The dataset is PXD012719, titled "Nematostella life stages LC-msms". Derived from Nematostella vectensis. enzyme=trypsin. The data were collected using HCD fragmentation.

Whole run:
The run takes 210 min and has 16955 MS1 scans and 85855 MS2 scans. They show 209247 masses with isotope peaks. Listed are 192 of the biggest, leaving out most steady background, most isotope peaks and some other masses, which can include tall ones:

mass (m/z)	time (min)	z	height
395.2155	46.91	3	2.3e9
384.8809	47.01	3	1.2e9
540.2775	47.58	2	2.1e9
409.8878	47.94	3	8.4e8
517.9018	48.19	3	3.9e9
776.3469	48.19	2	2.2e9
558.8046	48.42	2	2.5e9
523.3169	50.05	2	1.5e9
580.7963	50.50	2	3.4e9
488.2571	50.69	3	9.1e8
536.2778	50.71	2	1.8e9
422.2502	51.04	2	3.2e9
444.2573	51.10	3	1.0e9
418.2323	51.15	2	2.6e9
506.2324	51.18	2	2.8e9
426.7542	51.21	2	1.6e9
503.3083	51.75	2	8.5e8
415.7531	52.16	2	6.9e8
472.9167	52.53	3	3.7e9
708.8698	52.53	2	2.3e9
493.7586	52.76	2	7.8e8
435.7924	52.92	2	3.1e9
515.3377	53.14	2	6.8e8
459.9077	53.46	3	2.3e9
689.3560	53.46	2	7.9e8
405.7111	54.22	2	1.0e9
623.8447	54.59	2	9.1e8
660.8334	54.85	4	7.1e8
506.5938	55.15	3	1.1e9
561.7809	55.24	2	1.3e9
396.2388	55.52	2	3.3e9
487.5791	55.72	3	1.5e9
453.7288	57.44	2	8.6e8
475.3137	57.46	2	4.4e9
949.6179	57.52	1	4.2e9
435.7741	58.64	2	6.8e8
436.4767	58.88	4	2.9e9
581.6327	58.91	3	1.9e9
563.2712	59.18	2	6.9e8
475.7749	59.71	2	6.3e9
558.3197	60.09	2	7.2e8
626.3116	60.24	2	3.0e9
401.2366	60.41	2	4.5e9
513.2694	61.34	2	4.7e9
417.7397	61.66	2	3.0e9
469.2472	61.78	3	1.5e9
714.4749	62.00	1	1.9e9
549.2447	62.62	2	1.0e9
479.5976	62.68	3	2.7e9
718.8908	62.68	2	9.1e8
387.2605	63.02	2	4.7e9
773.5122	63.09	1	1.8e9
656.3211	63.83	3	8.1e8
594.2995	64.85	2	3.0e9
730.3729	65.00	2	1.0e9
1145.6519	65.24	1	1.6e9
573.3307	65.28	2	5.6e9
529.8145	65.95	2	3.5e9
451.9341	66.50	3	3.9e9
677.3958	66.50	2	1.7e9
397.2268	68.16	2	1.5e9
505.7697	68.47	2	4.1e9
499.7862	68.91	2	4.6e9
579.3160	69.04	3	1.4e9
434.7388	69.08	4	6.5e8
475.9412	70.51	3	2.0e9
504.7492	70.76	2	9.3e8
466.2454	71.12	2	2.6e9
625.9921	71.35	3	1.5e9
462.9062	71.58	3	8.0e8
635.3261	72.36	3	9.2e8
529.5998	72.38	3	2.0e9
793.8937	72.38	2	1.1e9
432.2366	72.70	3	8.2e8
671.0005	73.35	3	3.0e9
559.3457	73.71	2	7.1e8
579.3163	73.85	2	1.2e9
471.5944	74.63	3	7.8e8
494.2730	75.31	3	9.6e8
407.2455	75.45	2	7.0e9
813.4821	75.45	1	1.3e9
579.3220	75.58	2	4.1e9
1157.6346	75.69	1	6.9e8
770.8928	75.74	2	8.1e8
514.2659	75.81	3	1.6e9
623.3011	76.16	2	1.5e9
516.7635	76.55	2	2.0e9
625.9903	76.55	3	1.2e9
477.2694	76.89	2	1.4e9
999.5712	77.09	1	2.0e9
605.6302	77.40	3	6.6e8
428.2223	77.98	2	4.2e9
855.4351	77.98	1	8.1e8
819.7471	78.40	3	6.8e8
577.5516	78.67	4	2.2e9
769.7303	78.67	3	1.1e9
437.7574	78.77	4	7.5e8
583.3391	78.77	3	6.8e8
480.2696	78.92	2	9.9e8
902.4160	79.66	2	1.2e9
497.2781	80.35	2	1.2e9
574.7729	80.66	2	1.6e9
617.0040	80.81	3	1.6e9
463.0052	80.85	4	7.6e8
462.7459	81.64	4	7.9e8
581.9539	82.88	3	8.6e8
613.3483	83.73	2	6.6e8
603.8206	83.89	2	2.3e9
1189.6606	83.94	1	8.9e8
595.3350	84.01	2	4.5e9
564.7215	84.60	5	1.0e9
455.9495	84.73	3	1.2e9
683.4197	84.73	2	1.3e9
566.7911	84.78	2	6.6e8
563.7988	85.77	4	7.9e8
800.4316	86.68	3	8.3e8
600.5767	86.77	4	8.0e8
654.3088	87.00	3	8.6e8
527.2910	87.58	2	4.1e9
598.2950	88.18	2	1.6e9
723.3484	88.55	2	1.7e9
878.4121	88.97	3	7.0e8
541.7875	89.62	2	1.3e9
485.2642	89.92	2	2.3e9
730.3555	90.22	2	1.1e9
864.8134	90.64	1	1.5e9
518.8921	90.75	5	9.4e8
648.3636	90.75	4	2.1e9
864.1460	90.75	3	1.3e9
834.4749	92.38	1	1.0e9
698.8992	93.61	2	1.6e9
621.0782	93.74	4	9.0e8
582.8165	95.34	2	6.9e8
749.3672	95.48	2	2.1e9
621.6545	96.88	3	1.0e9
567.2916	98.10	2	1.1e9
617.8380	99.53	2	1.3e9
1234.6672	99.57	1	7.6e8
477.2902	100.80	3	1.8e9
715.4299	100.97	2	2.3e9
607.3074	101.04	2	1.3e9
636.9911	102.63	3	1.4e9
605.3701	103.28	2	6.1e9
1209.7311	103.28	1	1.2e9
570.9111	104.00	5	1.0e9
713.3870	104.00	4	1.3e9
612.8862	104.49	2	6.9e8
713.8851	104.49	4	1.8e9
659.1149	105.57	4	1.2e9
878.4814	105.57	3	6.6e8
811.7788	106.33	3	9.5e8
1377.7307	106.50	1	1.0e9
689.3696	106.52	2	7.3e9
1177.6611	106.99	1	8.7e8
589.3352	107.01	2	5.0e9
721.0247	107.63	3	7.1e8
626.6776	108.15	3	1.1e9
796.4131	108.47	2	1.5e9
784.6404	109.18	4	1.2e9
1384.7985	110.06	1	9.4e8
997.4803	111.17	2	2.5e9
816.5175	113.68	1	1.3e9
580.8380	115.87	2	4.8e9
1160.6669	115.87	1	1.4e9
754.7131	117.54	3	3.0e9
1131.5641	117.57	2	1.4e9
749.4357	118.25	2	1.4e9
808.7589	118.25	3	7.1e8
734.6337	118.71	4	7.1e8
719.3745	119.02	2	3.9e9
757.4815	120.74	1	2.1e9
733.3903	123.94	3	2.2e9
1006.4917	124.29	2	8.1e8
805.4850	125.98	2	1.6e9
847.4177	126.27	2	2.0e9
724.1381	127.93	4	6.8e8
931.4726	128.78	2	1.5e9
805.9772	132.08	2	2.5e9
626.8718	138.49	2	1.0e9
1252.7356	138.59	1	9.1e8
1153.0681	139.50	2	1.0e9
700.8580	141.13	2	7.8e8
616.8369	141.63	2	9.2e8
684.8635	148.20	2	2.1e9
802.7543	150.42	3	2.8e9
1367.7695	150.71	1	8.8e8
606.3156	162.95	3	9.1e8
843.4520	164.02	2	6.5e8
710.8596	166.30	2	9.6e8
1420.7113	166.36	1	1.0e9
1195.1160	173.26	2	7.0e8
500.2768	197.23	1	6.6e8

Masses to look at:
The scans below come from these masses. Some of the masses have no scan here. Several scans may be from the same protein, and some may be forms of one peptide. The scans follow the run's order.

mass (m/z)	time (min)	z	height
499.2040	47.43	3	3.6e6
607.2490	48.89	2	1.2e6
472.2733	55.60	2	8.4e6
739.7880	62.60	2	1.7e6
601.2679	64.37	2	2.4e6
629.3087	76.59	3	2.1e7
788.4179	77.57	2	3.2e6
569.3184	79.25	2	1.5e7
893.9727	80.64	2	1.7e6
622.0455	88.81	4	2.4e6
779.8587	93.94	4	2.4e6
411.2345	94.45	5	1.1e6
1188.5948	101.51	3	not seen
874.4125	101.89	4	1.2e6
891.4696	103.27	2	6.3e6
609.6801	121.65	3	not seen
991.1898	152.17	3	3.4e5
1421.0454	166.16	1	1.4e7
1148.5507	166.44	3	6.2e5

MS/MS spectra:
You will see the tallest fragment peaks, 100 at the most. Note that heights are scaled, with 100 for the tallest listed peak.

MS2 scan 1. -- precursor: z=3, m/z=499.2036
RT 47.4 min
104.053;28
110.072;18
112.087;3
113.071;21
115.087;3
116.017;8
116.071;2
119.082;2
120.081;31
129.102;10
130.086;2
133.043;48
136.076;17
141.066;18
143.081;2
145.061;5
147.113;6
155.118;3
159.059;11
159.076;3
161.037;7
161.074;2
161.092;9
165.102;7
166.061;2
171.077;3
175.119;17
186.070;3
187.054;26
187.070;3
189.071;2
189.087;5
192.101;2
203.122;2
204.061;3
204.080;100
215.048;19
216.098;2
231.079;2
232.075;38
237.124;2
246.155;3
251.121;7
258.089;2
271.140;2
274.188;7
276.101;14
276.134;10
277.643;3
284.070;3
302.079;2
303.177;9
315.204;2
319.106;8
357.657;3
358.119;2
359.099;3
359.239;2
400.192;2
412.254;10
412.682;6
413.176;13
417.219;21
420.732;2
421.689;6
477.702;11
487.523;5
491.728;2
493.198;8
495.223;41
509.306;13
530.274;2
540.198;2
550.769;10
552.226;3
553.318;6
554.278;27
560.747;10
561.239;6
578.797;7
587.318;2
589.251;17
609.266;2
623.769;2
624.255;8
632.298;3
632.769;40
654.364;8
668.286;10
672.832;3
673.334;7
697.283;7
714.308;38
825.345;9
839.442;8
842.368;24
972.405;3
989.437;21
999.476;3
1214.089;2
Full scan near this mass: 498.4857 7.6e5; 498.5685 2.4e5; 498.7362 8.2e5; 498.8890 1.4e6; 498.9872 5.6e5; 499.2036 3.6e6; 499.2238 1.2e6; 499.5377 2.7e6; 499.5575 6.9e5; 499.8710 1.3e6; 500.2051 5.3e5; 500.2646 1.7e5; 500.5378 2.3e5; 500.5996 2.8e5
Candidates, best first:
* C(cam)ASGMFQC(cam)HNQR	99%
Peak identities: 104.053 -> M immonium, 110.072 -> H immonium, 112.087 -> R-17 immonium, 120.081 -> F immonium, 133.043 -> a1, 141.066 -> internal AS-18, 145.061 -> internal SG, 159.076 -> internal AS, 161.074 -> internal GM-28, 175.119 -> y1, 189.071 -> internal GM, 204.080 -> a2, 216.098 -> internal ASG, 232.075 -> b2, 258.089 -> internal SGM-18, 276.101 -> internal SGM, 276.134 -> internal FQ, 277.643 -> y4^2+, 303.177 -> y2, 319.106 -> b3, 357.657 -> y5^2+, 358.119 -> b4-18, 400.192 -> y3-17, 413.176 -> y6-17^2+, 417.219 -> y3, 421.689 -> y6^2+, 493.198 -> parent-18^3+, 495.223 -> y7^2+, 540.198 -> b9^2+, 552.226 -> y8-17^2+, 554.278 -> y4, 560.747 -> y8^2+, 589.251 -> y9^2+, 623.769 -> y10-18^2+, 624.255 -> y10-17^2+, 632.769 -> y10^2+, 668.286 -> y11^2+, 697.283 -> y5-17, 714.308 -> y5, 825.345 -> y6-17, 842.368 -> y6, 972.405 -> y7-17, 989.437 -> y7

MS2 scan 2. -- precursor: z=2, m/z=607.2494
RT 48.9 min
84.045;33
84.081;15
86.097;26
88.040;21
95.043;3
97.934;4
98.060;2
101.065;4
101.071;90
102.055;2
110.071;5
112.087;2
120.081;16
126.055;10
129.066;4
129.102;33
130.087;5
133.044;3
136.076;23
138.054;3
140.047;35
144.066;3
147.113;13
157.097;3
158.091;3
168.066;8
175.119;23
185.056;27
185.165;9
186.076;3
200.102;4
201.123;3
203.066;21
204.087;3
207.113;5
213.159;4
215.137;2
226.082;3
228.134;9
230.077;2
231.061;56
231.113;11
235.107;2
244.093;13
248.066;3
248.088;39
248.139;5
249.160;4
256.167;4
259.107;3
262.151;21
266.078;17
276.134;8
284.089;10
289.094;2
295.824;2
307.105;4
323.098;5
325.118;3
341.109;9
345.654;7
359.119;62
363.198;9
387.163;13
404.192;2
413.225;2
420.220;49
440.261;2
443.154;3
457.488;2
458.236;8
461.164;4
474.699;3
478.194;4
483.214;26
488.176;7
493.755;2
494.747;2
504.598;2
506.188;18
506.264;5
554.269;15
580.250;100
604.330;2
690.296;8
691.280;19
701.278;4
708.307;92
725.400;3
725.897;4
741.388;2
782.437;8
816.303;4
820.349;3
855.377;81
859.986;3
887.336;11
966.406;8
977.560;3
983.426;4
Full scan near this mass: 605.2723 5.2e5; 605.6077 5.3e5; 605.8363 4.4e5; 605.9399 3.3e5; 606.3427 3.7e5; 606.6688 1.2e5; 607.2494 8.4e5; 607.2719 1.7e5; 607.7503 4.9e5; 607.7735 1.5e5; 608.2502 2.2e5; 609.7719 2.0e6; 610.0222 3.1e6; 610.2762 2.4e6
Candidates, best first:
* DDQFQC(cam)GTSR	99%
Peak identities: 84.045 -> Q-17 immonium, 88.040 -> a1, 101.071 -> Q immonium, 112.087 -> R-17 immonium, 120.081 -> F immonium, 133.044 -> C(cam) immonium, 158.091 -> y1-17, 175.119 -> y1, 203.066 -> a2, 231.061 -> b2, 244.093 -> internal DQ, 248.139 -> internal QF-28, 262.151 -> y2, 276.134 -> internal QF, 289.094 -> internal QC(cam), 341.109 -> b3-18, 345.654 -> y6-18^2+, 359.119 -> b3, 363.198 -> y3, 404.192 -> internal QFQ, 420.220 -> y4, 478.194 -> a4, 483.214 -> y8-18^2+, 488.176 -> b4-18, 506.188 -> b4, 580.250 -> y5, 690.296 -> y6-18, 691.280 -> y6-17, 708.307 -> y6, 855.377 -> y7, 966.406 -> y8-17

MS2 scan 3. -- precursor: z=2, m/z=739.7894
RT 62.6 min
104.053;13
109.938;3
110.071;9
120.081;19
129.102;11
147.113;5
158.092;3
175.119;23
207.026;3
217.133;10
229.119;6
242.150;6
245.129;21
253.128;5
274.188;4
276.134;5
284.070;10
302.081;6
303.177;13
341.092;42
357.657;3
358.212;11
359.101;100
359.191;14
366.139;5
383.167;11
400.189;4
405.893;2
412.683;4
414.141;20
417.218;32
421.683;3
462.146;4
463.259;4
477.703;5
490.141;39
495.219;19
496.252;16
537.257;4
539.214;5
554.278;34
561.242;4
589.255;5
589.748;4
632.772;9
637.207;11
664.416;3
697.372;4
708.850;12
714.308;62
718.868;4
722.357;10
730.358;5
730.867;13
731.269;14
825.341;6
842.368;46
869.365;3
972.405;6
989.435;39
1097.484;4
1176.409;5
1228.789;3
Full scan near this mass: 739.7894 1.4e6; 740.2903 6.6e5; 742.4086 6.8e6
Relative to scan 1, the neutral mass is about 17.02 Da lighter. Recurring here: scan 1's y4, y5, y6, y6^2+, y7, y7^2+, y9^2+ and y10^2+. Moved by the same mass: that scan's b3 to 302.081.
Candidates, best first:
* C(pyrocam)ASGMFQC(cam)HNQR	75%
Peak identities: 104.053 -> M immonium, 110.071 -> H immonium, 120.081 -> F immonium, 158.092 -> y1-17, 175.119 -> y1, 276.134 -> internal FQ, 284.070 -> b3-18, 302.081 -> b3, 303.177 -> y2, 341.092 -> b4-18, 359.101 -> b4, 400.189 -> y3-17, 417.218 -> y3, 421.683 -> y6^2+, 462.146 -> a5, 490.141 -> b5, 495.219 -> y7^2+, 537.257 -> y4-17, 554.278 -> y4, 589.255 -> y9^2+, 632.772 -> y10^2+, 637.207 -> b6, 714.308 -> y5, 731.269 -> parent-17^2+, 825.341 -> y6-17, 842.368 -> y6, 972.405 -> y7-17, 989.435 -> y7, 1176.409 -> b10

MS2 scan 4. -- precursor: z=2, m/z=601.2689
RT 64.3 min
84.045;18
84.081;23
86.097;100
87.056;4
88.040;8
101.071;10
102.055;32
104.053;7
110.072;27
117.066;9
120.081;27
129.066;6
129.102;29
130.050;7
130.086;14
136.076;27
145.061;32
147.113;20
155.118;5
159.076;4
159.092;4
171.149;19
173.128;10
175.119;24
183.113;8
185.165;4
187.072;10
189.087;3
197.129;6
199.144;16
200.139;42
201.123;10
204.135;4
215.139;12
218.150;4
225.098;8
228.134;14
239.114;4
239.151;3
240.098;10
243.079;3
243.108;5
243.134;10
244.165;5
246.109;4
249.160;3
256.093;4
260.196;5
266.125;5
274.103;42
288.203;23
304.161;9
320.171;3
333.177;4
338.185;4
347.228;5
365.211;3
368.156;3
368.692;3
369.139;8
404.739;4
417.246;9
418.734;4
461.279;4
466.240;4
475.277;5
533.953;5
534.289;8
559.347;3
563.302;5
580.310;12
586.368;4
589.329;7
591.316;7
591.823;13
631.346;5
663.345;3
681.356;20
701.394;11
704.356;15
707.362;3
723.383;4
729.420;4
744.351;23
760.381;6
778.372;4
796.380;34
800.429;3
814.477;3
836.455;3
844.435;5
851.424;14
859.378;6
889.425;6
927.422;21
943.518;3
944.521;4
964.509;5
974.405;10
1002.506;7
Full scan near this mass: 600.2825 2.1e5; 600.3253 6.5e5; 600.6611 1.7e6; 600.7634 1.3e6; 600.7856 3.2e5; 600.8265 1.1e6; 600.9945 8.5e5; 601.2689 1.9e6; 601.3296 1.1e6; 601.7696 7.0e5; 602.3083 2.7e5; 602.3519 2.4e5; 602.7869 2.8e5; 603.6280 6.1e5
Candidates, best first:
* SGEMDTYELR picked at isotope +1	90%
* NLDDPIDDER	5%
Another sequence also explains some of the peaks.
Peak identities, assuming the first: 84.045 -> E-18 immonium, 86.097 -> L/I immonium, 88.040 -> D immonium, 102.055 -> E immonium, 104.053 -> M immonium, 117.066 -> a2, 136.076 -> Y immonium, 145.061 -> b2, 175.119 -> y1, 246.109 -> a3, 256.093 -> b3-18, 274.103 -> b3, 288.203 -> y2, 417.246 -> y3, 580.310 -> y4, 663.345 -> y5-18, 681.356 -> y5, 778.372 -> y6-18, 796.380 -> y6, 927.422 -> y7

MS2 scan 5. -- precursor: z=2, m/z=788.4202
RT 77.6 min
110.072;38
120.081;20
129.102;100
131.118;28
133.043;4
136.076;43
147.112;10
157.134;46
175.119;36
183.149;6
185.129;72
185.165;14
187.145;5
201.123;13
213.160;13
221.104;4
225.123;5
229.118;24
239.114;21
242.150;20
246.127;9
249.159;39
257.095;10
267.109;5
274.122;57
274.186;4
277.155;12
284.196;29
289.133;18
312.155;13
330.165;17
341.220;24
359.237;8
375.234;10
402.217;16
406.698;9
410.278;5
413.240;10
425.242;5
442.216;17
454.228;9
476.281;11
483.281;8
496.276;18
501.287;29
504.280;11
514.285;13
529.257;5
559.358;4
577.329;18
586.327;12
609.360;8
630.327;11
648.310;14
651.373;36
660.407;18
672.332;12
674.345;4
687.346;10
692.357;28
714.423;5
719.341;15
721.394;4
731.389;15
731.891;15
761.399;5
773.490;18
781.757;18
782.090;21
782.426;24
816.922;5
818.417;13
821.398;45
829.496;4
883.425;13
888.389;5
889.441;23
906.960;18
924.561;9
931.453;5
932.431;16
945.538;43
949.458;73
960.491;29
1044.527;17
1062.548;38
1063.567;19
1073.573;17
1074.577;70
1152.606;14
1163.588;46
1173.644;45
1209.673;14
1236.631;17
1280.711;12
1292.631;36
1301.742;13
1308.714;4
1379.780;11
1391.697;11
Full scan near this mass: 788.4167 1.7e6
Candidates, best first:
* AIVETIQEDTTTVR	90%
Peak identities: 157.134 -> a2, 175.119 -> y1, 185.129 -> b2, 274.186 -> y2, 284.196 -> b3, 312.155 -> internal VET-18, 330.165 -> internal VET, 375.234 -> y3, 413.240 -> b4, 476.281 -> y4, 496.276 -> b5-18, 514.285 -> b5, 577.329 -> y5, 609.360 -> b6-18, 674.345 -> y6-18, 687.346 -> y12-18^2+, 692.357 -> y6, 821.398 -> y7, 931.453 -> y8-18, 932.431 -> y8-17, 949.458 -> y8, 1044.527 -> y9-18, 1062.548 -> y9, 1163.588 -> y10, 1292.631 -> y11, 1391.697 -> y12

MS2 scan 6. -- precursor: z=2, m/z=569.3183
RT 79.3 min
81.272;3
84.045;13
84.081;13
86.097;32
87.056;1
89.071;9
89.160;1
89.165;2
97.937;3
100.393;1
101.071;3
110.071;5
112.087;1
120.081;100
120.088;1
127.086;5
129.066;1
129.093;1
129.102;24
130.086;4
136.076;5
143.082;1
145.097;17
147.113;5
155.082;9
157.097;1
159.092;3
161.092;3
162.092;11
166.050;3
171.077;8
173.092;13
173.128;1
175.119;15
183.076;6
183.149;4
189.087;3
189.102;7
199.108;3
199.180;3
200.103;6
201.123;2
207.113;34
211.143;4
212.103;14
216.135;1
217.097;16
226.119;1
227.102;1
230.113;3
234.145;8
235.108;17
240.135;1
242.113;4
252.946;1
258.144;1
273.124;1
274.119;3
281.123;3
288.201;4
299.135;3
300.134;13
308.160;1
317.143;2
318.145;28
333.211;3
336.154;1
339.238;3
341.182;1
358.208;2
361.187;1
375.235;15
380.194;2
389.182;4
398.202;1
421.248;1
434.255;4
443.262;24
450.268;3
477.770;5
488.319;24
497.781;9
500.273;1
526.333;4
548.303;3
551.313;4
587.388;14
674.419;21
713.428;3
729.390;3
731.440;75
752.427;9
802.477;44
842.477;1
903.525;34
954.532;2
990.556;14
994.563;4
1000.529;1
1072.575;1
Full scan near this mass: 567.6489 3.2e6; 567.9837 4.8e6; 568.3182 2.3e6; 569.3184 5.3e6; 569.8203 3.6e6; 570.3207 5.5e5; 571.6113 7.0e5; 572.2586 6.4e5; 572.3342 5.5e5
Candidates, best first:
* FSTAGSVLSIR	99%
Peak identities: 86.097 -> L/I immonium, 101.071 -> internal AG-28, 112.087 -> R-17 immonium, 120.081 -> F immonium, 129.066 -> internal AG, 145.097 -> internal TA-28, 155.082 -> internal TA-18, 161.092 -> internal ST-28, 171.077 -> internal ST-18, 173.092 -> internal TA, 173.128 -> internal LS-28, 175.119 -> y1, 189.087 -> internal ST, 201.123 -> internal LS, 207.113 -> a2, 212.103 -> internal TAG-18, 217.097 -> b2-18, 230.113 -> internal TAG, 235.108 -> b2, 288.201 -> y2, 308.160 -> a3, 317.143 -> internal STAG, 318.145 -> b3-18, 336.154 -> b3, 358.208 -> y3-17, 375.235 -> y3, 389.182 -> b4-18, 443.262 -> y9-18^2+, 488.319 -> y4, 587.388 -> y5, 674.419 -> y6, 713.428 -> y7-18, 731.440 -> y7, 802.477 -> y8, 903.525 -> y9, 990.556 -> y10

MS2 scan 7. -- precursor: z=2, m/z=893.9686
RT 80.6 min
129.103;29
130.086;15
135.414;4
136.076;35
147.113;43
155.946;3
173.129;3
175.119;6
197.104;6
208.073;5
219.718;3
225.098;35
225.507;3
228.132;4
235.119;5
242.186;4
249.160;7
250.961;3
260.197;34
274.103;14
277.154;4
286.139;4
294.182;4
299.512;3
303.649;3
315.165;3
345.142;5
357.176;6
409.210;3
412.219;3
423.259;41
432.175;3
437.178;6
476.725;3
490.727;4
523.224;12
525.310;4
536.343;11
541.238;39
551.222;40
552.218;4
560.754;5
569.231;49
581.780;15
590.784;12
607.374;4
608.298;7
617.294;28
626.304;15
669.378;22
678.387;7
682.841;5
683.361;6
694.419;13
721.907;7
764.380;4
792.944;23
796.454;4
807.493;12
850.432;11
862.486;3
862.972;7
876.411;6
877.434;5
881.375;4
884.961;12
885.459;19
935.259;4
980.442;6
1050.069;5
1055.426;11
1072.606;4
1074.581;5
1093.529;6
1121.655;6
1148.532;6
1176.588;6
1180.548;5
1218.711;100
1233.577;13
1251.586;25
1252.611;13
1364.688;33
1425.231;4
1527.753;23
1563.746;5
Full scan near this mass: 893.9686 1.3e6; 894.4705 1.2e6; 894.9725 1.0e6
Candidates, best first:
* SDAASHPSQVLSAIYIK	99%
Peak identities: 129.103 -> y1-18, 130.086 -> y1-17, 136.076 -> Y immonium, 147.113 -> y1, 197.104 -> internal SH-28, 225.098 -> internal SH, 228.132 -> internal QV, 235.119 -> internal HP, 242.186 -> y2-18, 249.160 -> internal IY-28, 260.197 -> y2, 274.103 -> b3, 277.154 -> internal IY, 315.165 -> internal SQV, 345.142 -> b4, 412.219 -> internal PSQV, 423.259 -> y3, 432.175 -> b5, 490.727 -> b10^2+, 536.343 -> y4, 541.238 -> a6, 551.222 -> b6-18, 569.231 -> b6, 581.780 -> b12-18^2+, 590.784 -> b12^2+, 607.374 -> y5, 617.294 -> b13-18^2+, 626.304 -> b13^2+, 669.378 -> y12-18^2+, 678.387 -> y12^2+, 682.841 -> b14^2+, 694.419 -> y6, 721.907 -> y13^2+, 764.380 -> b15^2+, 792.944 -> y15^2+, 807.493 -> y7, 881.375 -> b9, 884.961 -> parent-18^2+, 885.459 -> parent-17^2+, 980.442 -> b10, 1093.529 -> b11, 1121.655 -> y10, 1180.548 -> b12, 1218.711 -> y11, 1233.577 -> b13-18, 1251.586 -> b13, 1364.688 -> b14, 1527.753 -> b15

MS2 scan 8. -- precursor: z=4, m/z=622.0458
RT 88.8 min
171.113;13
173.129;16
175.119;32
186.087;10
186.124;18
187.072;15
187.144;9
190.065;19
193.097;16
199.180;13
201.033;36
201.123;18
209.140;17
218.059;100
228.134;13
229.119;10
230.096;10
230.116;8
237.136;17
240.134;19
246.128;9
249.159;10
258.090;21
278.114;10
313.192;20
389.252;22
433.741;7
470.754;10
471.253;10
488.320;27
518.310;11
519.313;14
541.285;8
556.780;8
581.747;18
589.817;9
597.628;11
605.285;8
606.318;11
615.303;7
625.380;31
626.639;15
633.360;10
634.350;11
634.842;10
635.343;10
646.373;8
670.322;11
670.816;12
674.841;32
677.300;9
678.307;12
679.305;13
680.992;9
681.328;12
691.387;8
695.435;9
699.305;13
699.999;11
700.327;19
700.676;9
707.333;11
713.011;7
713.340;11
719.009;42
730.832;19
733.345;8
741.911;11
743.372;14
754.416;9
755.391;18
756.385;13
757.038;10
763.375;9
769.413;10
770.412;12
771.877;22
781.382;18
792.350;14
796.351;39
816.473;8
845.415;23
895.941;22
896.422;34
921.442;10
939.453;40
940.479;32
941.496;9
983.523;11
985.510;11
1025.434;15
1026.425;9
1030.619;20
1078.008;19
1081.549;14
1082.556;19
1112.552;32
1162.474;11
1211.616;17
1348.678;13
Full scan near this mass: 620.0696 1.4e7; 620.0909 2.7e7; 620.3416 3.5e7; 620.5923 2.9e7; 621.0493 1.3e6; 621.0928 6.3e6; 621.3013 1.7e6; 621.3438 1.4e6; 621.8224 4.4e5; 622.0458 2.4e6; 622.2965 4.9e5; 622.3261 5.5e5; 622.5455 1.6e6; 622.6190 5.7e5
Candidates, best first:
* HKAELDSIMNALHEYC(cam)ANSGPK	90%
Peak identities: 581.747 -> y10^2+, 730.832 -> y13^2+, 763.375 -> b7-18, 781.382 -> b7, 796.351 -> y14^2+, 896.422 -> y16^2+, 1025.434 -> y9, 1162.474 -> y10

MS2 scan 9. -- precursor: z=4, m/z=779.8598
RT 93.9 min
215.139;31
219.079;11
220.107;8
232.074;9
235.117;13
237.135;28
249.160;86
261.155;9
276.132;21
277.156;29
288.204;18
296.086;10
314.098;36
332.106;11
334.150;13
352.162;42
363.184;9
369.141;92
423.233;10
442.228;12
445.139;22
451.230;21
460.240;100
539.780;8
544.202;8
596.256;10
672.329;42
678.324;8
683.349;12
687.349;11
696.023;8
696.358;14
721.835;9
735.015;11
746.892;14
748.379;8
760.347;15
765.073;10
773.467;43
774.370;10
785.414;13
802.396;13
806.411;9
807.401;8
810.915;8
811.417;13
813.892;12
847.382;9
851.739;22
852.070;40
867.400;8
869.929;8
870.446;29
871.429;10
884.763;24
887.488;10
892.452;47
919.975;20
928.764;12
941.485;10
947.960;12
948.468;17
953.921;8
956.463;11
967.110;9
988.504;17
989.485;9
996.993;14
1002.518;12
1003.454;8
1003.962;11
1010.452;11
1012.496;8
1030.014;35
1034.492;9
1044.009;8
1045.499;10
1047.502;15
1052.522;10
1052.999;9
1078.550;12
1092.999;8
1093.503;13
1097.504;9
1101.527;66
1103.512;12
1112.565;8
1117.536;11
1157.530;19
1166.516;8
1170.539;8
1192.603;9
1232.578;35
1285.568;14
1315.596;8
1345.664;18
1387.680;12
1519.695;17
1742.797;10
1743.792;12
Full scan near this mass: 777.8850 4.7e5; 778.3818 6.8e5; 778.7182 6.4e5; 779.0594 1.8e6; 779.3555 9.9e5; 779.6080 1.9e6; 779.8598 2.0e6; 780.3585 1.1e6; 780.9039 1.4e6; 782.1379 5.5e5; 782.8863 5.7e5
Candidates, best first:
* ESDMVDVHPVVC(cam)LNPHQFYC(cam)QVPSEK picked at isotope +2	99%
Peak identities: 314.098 -> b3-18, 332.106 -> b3, 363.184 -> y3, 442.228 -> y4-18, 445.139 -> b4-18, 460.240 -> y4, 544.202 -> b5-18, 683.349 -> internal PVVC(cam)LN, 687.349 -> y6, 760.347 -> y12^2+, 847.382 -> y7, 851.739 -> y21^3+, 852.070 -> y21^3+ 13C, 884.763 -> y22^3+, 953.921 -> y15^2+, 1003.454 -> y16^2+, 1003.962 -> y16^2+ 13C, 1010.452 -> y8, 1044.009 -> y17-18^2+, 1052.999 -> b18^2+, 1092.999 -> y18-17^2+, 1093.503 -> y18-17^2+ 13C, 1101.527 -> y18^2+, 1157.530 -> y9, 1285.568 -> y10, 1519.695 -> y12

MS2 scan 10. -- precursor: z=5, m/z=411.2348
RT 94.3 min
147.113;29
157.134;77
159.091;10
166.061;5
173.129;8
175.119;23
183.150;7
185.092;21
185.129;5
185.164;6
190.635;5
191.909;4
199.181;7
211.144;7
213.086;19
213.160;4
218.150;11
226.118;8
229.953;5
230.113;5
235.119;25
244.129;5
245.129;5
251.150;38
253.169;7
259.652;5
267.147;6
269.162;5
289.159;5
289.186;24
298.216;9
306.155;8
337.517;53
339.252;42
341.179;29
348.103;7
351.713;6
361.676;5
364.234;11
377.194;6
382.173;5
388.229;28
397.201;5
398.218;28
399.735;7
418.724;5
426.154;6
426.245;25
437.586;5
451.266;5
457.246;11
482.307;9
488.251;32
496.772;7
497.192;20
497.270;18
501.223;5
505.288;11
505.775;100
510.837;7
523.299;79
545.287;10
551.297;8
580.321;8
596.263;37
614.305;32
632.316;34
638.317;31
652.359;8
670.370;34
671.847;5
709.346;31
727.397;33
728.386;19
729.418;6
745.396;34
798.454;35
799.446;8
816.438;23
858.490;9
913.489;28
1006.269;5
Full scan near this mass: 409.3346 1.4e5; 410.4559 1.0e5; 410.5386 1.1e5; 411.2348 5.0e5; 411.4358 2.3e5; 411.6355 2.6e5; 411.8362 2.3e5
Candidates, best first:
* AILHFFSIIPDKFPHAAK	75%
Peak identities: 147.113 -> y1, 157.134 -> a2, 183.150 -> internal IP-28, 185.092 -> internal PD-28, 185.129 -> b2, 211.144 -> internal IP, 213.086 -> internal PD, 218.150 -> y2, 235.119 -> internal PH, 244.129 -> internal DK, 245.129 -> internal FP, 251.150 -> internal LH, 289.186 -> y3, 298.216 -> b3, 306.155 -> internal PHA, 337.517 -> y9^3+, 364.234 -> internal ILH, 377.194 -> internal PHAA, 382.173 -> internal FFS, 398.218 -> internal LHF, 399.735 -> y7^2+, 426.245 -> y4, 457.246 -> y8^2+, 488.251 -> internal PDKF, 496.772 -> y9-18^2+, 497.270 -> y9-17^2+, 505.775 -> y9^2+, 523.299 -> y5, 545.287 -> internal LHFF, 670.370 -> y6, 727.397 -> y13-17^2+, 729.418 -> b6, 798.454 -> y7, 816.438 -> b7, 913.489 -> y8

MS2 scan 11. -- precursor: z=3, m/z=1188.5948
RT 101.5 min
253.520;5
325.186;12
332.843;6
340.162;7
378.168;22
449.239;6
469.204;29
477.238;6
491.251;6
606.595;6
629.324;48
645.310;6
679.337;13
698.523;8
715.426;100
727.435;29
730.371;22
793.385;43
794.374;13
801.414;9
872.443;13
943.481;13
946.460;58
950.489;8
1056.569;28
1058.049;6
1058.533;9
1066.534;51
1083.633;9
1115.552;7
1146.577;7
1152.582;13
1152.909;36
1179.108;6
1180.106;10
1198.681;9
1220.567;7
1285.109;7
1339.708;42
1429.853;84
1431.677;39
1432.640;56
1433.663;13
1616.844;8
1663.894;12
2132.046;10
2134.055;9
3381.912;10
Candidates, best first:
* NPPPAGQMPEGGQGIPGGQEPLNPSVLAAATPQEQK picked at isotope +1	85%
Peak identities: 325.186 -> internal PLN, 340.162 -> internal PGGQ, 469.204 -> internal PEGGQ, 477.238 -> b5, 629.324 -> y5, 645.310 -> b7-17, 730.371 -> y6, 801.414 -> y7, 872.443 -> y8, 943.481 -> y9, 1056.569 -> y10, 1058.049 -> y21-17^2+, 1066.534 -> y21^2+, 1339.708 -> y13, 1431.677 -> b15, 1663.894 -> y16

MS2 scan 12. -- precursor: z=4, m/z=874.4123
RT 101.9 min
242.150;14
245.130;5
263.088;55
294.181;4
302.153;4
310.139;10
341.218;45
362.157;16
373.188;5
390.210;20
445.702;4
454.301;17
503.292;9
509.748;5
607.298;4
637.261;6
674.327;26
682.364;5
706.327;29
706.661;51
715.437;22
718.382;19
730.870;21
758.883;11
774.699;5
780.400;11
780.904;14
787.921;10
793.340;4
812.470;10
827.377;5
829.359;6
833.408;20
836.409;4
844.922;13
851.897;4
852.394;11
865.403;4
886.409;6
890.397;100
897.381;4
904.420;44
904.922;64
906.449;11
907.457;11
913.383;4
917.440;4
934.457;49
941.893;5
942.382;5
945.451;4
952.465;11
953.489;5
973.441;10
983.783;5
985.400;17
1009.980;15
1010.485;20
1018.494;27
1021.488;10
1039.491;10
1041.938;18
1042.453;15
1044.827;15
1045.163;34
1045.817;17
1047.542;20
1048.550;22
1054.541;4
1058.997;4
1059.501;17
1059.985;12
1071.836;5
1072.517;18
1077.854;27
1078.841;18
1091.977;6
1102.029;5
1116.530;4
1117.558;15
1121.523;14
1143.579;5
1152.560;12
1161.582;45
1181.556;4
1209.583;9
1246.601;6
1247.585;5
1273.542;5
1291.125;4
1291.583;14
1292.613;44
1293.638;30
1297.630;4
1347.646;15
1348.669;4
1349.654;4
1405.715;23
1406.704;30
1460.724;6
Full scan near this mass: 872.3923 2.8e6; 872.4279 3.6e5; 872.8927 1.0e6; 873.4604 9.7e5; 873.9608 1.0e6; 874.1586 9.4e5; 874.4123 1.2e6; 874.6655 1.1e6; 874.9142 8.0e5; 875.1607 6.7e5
Candidates, best first:
* MMVALDDHYNTLADSQEVLTEVKPGVC(cam)C(cam)AAR picked at isotope +1	99%
Peak identities: 263.088 -> b2, 302.153 -> internal MVA, 362.157 -> b3, 373.188 -> y10^3+, 445.702 -> y8^2+, 509.748 -> y9^2+, 637.261 -> y5, 674.327 -> y12^2+, 730.870 -> y13^2+, 780.400 -> y14^2+, 780.904 -> y14^2+ 13C, 793.340 -> y7, 836.409 -> y15-17^2+, 844.922 -> y15^2+, 890.397 -> y8, 913.383 -> b8, 952.465 -> y17^2+, 1009.980 -> y18^2+, 1010.485 -> y18^2+ 13C, 1018.494 -> y9, 1044.827 -> y28^3+, 1045.163 -> y28^3+ 13C, 1077.854 -> y29^3+, 1102.029 -> y20^2+, 1117.558 -> y10, 1121.523 -> y30^3+, 1143.579 -> y21-18^2+, 1152.560 -> y21^2+, 1209.583 -> y22^2+, 1246.601 -> y11, 1273.542 -> b11-18, 1291.125 -> y23^2+, 1347.646 -> y12, 1460.724 -> y13

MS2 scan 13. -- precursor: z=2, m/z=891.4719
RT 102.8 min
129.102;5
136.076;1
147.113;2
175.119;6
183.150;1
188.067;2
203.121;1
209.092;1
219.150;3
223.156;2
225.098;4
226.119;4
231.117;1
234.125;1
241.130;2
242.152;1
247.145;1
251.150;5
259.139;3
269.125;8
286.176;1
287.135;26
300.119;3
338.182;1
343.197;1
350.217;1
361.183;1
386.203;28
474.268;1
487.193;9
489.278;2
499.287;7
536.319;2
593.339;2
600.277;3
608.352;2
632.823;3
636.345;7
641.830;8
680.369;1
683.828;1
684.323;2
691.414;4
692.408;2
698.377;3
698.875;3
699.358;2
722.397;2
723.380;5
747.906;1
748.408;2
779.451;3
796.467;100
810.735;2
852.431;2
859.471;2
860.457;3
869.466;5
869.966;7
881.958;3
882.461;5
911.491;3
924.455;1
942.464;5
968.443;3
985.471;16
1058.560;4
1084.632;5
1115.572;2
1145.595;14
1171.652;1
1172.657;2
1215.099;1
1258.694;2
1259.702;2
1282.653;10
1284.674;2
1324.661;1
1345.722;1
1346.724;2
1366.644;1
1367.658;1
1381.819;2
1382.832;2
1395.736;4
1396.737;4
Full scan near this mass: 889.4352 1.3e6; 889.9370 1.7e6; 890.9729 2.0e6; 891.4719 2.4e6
Candidates, best first:
* VFSTSSSPTSILVLGER picked at isotope +2	75%
Peak identities: 175.119 -> y1, 219.150 -> a2, 247.145 -> b2, 287.135 -> y2-17, 361.183 -> y3, 474.268 -> y4, 881.958 -> parent-17^2+, 882.461 -> parent-17^2+ 13C, 1084.632 -> y10, 1171.652 -> y11, 1172.657 -> y11 13C, 1258.694 -> y12, 1259.702 -> y12 13C, 1345.722 -> y13, 1346.724 -> y13 13C

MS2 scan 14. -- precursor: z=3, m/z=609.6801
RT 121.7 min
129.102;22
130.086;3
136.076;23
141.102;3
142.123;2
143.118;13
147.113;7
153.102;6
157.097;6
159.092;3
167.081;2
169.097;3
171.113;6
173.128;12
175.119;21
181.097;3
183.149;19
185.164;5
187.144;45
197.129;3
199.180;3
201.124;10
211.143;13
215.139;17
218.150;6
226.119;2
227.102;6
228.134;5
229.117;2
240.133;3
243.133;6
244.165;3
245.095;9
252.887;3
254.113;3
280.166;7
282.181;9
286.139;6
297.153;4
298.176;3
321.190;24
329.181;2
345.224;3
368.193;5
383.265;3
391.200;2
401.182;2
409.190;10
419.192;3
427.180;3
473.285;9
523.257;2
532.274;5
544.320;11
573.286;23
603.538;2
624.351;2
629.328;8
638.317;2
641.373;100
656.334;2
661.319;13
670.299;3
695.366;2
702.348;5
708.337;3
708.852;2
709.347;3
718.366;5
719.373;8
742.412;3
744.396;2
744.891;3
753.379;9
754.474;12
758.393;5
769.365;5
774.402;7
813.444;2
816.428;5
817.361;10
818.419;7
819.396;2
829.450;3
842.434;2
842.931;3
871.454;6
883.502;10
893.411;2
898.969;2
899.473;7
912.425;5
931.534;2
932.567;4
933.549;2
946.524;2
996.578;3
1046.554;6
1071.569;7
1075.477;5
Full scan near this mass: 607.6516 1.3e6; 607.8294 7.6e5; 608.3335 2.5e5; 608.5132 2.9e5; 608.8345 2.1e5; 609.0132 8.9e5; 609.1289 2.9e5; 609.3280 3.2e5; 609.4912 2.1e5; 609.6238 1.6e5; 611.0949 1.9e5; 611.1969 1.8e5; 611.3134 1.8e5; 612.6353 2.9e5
Candidates, best first:
* LSPIPSSFLELPAQAVR picked at isotope +2	99%
Peak identities: 173.128 -> a2, 175.119 -> y1, 201.124 -> b2, 280.166 -> b3-18, 282.181 -> internal LPA, 298.176 -> b3, 321.190 -> y6^2+, 345.224 -> y3, 368.193 -> internal PAQA, 419.192 -> internal PSSF, 473.285 -> y4, 532.274 -> internal PSSFL, 544.320 -> y5, 624.351 -> y6-17, 629.328 -> internal PIPSSF, 641.373 -> y6, 661.319 -> internal PSSFLE, 829.450 -> b8, 883.502 -> y8, 996.578 -> y9, 1071.569 -> b10

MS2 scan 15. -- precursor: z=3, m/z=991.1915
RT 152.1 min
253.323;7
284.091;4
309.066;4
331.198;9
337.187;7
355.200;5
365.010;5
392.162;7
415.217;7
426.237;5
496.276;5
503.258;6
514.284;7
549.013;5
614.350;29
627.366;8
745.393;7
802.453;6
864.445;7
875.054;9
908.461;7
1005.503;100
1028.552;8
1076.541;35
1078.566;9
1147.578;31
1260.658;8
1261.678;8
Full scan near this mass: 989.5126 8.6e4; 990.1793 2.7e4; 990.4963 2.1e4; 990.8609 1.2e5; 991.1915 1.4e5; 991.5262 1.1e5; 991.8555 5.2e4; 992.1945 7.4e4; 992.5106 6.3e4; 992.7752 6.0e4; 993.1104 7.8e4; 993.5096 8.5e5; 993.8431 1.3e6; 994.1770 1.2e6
Candidates, best first:
* SVLDVLSSGGLAADPGLSALAAPYMPSVSPK picked at isotope +1	90%
Peak identities: 331.198 -> y3, 392.162 -> internal PYM, 415.217 -> b4, 496.276 -> b5-18, 503.258 -> y9^2+, 514.284 -> b5, 614.350 -> y6, 627.366 -> b6, 745.393 -> y7, 908.461 -> y8, 1005.503 -> y9, 1028.552 -> b11, 1076.541 -> y10, 1147.578 -> y11, 1260.658 -> y12

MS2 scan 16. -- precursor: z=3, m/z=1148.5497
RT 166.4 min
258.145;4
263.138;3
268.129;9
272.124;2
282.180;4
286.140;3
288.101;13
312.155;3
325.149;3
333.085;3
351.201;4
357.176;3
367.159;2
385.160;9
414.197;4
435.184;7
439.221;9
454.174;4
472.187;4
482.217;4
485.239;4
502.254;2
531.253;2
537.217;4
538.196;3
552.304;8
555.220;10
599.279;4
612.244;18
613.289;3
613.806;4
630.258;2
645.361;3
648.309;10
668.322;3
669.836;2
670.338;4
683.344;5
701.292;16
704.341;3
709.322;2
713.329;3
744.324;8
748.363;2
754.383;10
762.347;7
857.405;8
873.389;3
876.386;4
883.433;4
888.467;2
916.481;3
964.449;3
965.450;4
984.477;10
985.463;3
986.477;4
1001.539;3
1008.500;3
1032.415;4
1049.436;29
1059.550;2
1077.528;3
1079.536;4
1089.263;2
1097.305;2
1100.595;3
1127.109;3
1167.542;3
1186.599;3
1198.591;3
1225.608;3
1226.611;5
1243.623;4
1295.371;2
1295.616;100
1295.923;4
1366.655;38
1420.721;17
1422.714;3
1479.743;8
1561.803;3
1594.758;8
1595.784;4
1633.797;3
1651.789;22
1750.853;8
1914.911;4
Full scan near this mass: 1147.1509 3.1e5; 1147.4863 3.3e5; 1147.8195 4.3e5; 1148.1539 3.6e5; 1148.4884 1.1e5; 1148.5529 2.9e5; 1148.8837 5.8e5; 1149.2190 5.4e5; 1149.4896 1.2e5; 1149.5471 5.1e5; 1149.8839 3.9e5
Candidates, best first:
* (ac)-MNPSTGAANYPIASLYVGDLAPDVTEAMLYEK	99%
Peak identities: 258.145 -> y2-18, 263.138 -> internal YV, 268.129 -> internal PST-18, 272.124 -> internal VGD, 282.180 -> internal PIA, 286.140 -> internal PST, 288.101 -> b2, 312.155 -> internal PDV, 357.176 -> internal GDLA, 385.160 -> b3, 414.197 -> internal PSTGA, 435.184 -> internal YVGD, 439.221 -> y3, 454.174 -> b4-18, 472.187 -> b4, 485.239 -> internal PSTGAA, 552.304 -> y4, 555.220 -> b5-18, 612.244 -> b6-18, 630.258 -> b6, 645.361 -> internal PIASLY, 648.309 -> y11^2+, 683.344 -> y5, 701.292 -> b7, 754.383 -> y6, 883.433 -> y7, 984.477 -> y8, 1032.415 -> b10-17, 1049.436 -> b10, 1295.616 -> y11, 1366.655 -> y12, 1479.743 -> y13, 1594.758 -> y14, 1633.797 -> y15-18, 1651.789 -> y15, 1750.853 -> y16

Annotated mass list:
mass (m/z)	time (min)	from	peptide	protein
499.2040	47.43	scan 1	C(cam)ASGMFQC(cam)HNQR	Uncharacterized protein (A7RXB7)
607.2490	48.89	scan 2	DDQFQC(cam)GTSR	Uncharacterized protein (A7RXB7)
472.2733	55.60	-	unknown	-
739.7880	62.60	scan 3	C(pyrocam)ASGMFQC(cam)HNQR (uncertain)	Uncharacterized protein (A7RXB7), if the peptide is right
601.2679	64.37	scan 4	SGEMDTYELR picked at isotope +1	Uncharacterized protein (A7S7W7)
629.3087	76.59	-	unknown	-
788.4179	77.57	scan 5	AIVETIQEDTTTVR	Tudor domain-containing protein (A7SJJ0)
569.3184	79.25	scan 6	FSTAGSVLSIR	Polyadenylate-binding protein (A7SSV8)
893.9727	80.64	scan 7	SDAASHPSQVLSAIYIK	Tudor domain-containing protein (A7SJJ0)
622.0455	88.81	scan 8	HKAELDSIMNALHEYC(cam)ANSGPK	Tudor domain-containing protein (A7SJJ0)
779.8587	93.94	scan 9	ESDMVDVHPVVC(cam)LNPHQFYC(cam)QVPSEK picked at isotope +2	Tudor domain-containing protein (A7SJJ0)
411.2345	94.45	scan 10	AILHFFSIIPDKFPHAAK (uncertain)	-
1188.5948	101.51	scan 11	NPPPAGQMPEGGQGIPGGQEPLNPSVLAAATPQEQK picked at isotope +1	Polyadenylate-binding protein (A7SSV8)
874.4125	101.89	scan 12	MMVALDDHYNTLADSQEVLTEVKPGVC(cam)C(cam)AAR picked at isotope +1	Tudor domain-containing protein (A7SJJ0)
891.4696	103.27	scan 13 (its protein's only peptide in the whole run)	VFSTSSSPTSILVLGER picked at isotope +2 (uncertain)	Protein PTHB1 (A7STA0), if the peptide is right (rests on one peptide)
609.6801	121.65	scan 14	LSPIPSSFLELPAQAVR picked at isotope +2	Tudor domain-containing protein (A7SJJ0)
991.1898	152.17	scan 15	SVLDVLSSGGLAADPGLSALAAPYMPSVSPK picked at isotope +1	Tudor domain-containing protein (A7SJJ0)
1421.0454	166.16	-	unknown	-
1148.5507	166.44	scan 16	(ac)-MNPSTGAANYPIASLYVGDLAPDVTEAMLYEK	Polyadenylate-binding protein (A7SSV8)

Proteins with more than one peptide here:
- Scans 1 and 2: 2 peptides of Uncharacterized protein (NEMVEDRAFT_v1g241327, A7RXB7). These scans cover residues 31-42 and 191-200 of its 355 residues. Scan 3 may belong here too.
- Scans 5, 7, 8, 9, 12, 14 and 15: 7 peptides of Tudor domain-containing protein (NEMVEDRAFT_v1g245679, A7SJJ0). These scans cover residues 182-212, 691-712, 900-930, 1257-1282, 1545-1558, 1849-1865 and 2148-2164 of its 4037 residues.
- Scans 6, 11 and 16: 3 peptides of Polyadenylate-binding protein (NEMVEDRAFT_v1g230864, A7SSV8). These scans cover residues 1-43 and 475-510 of its 584 residues.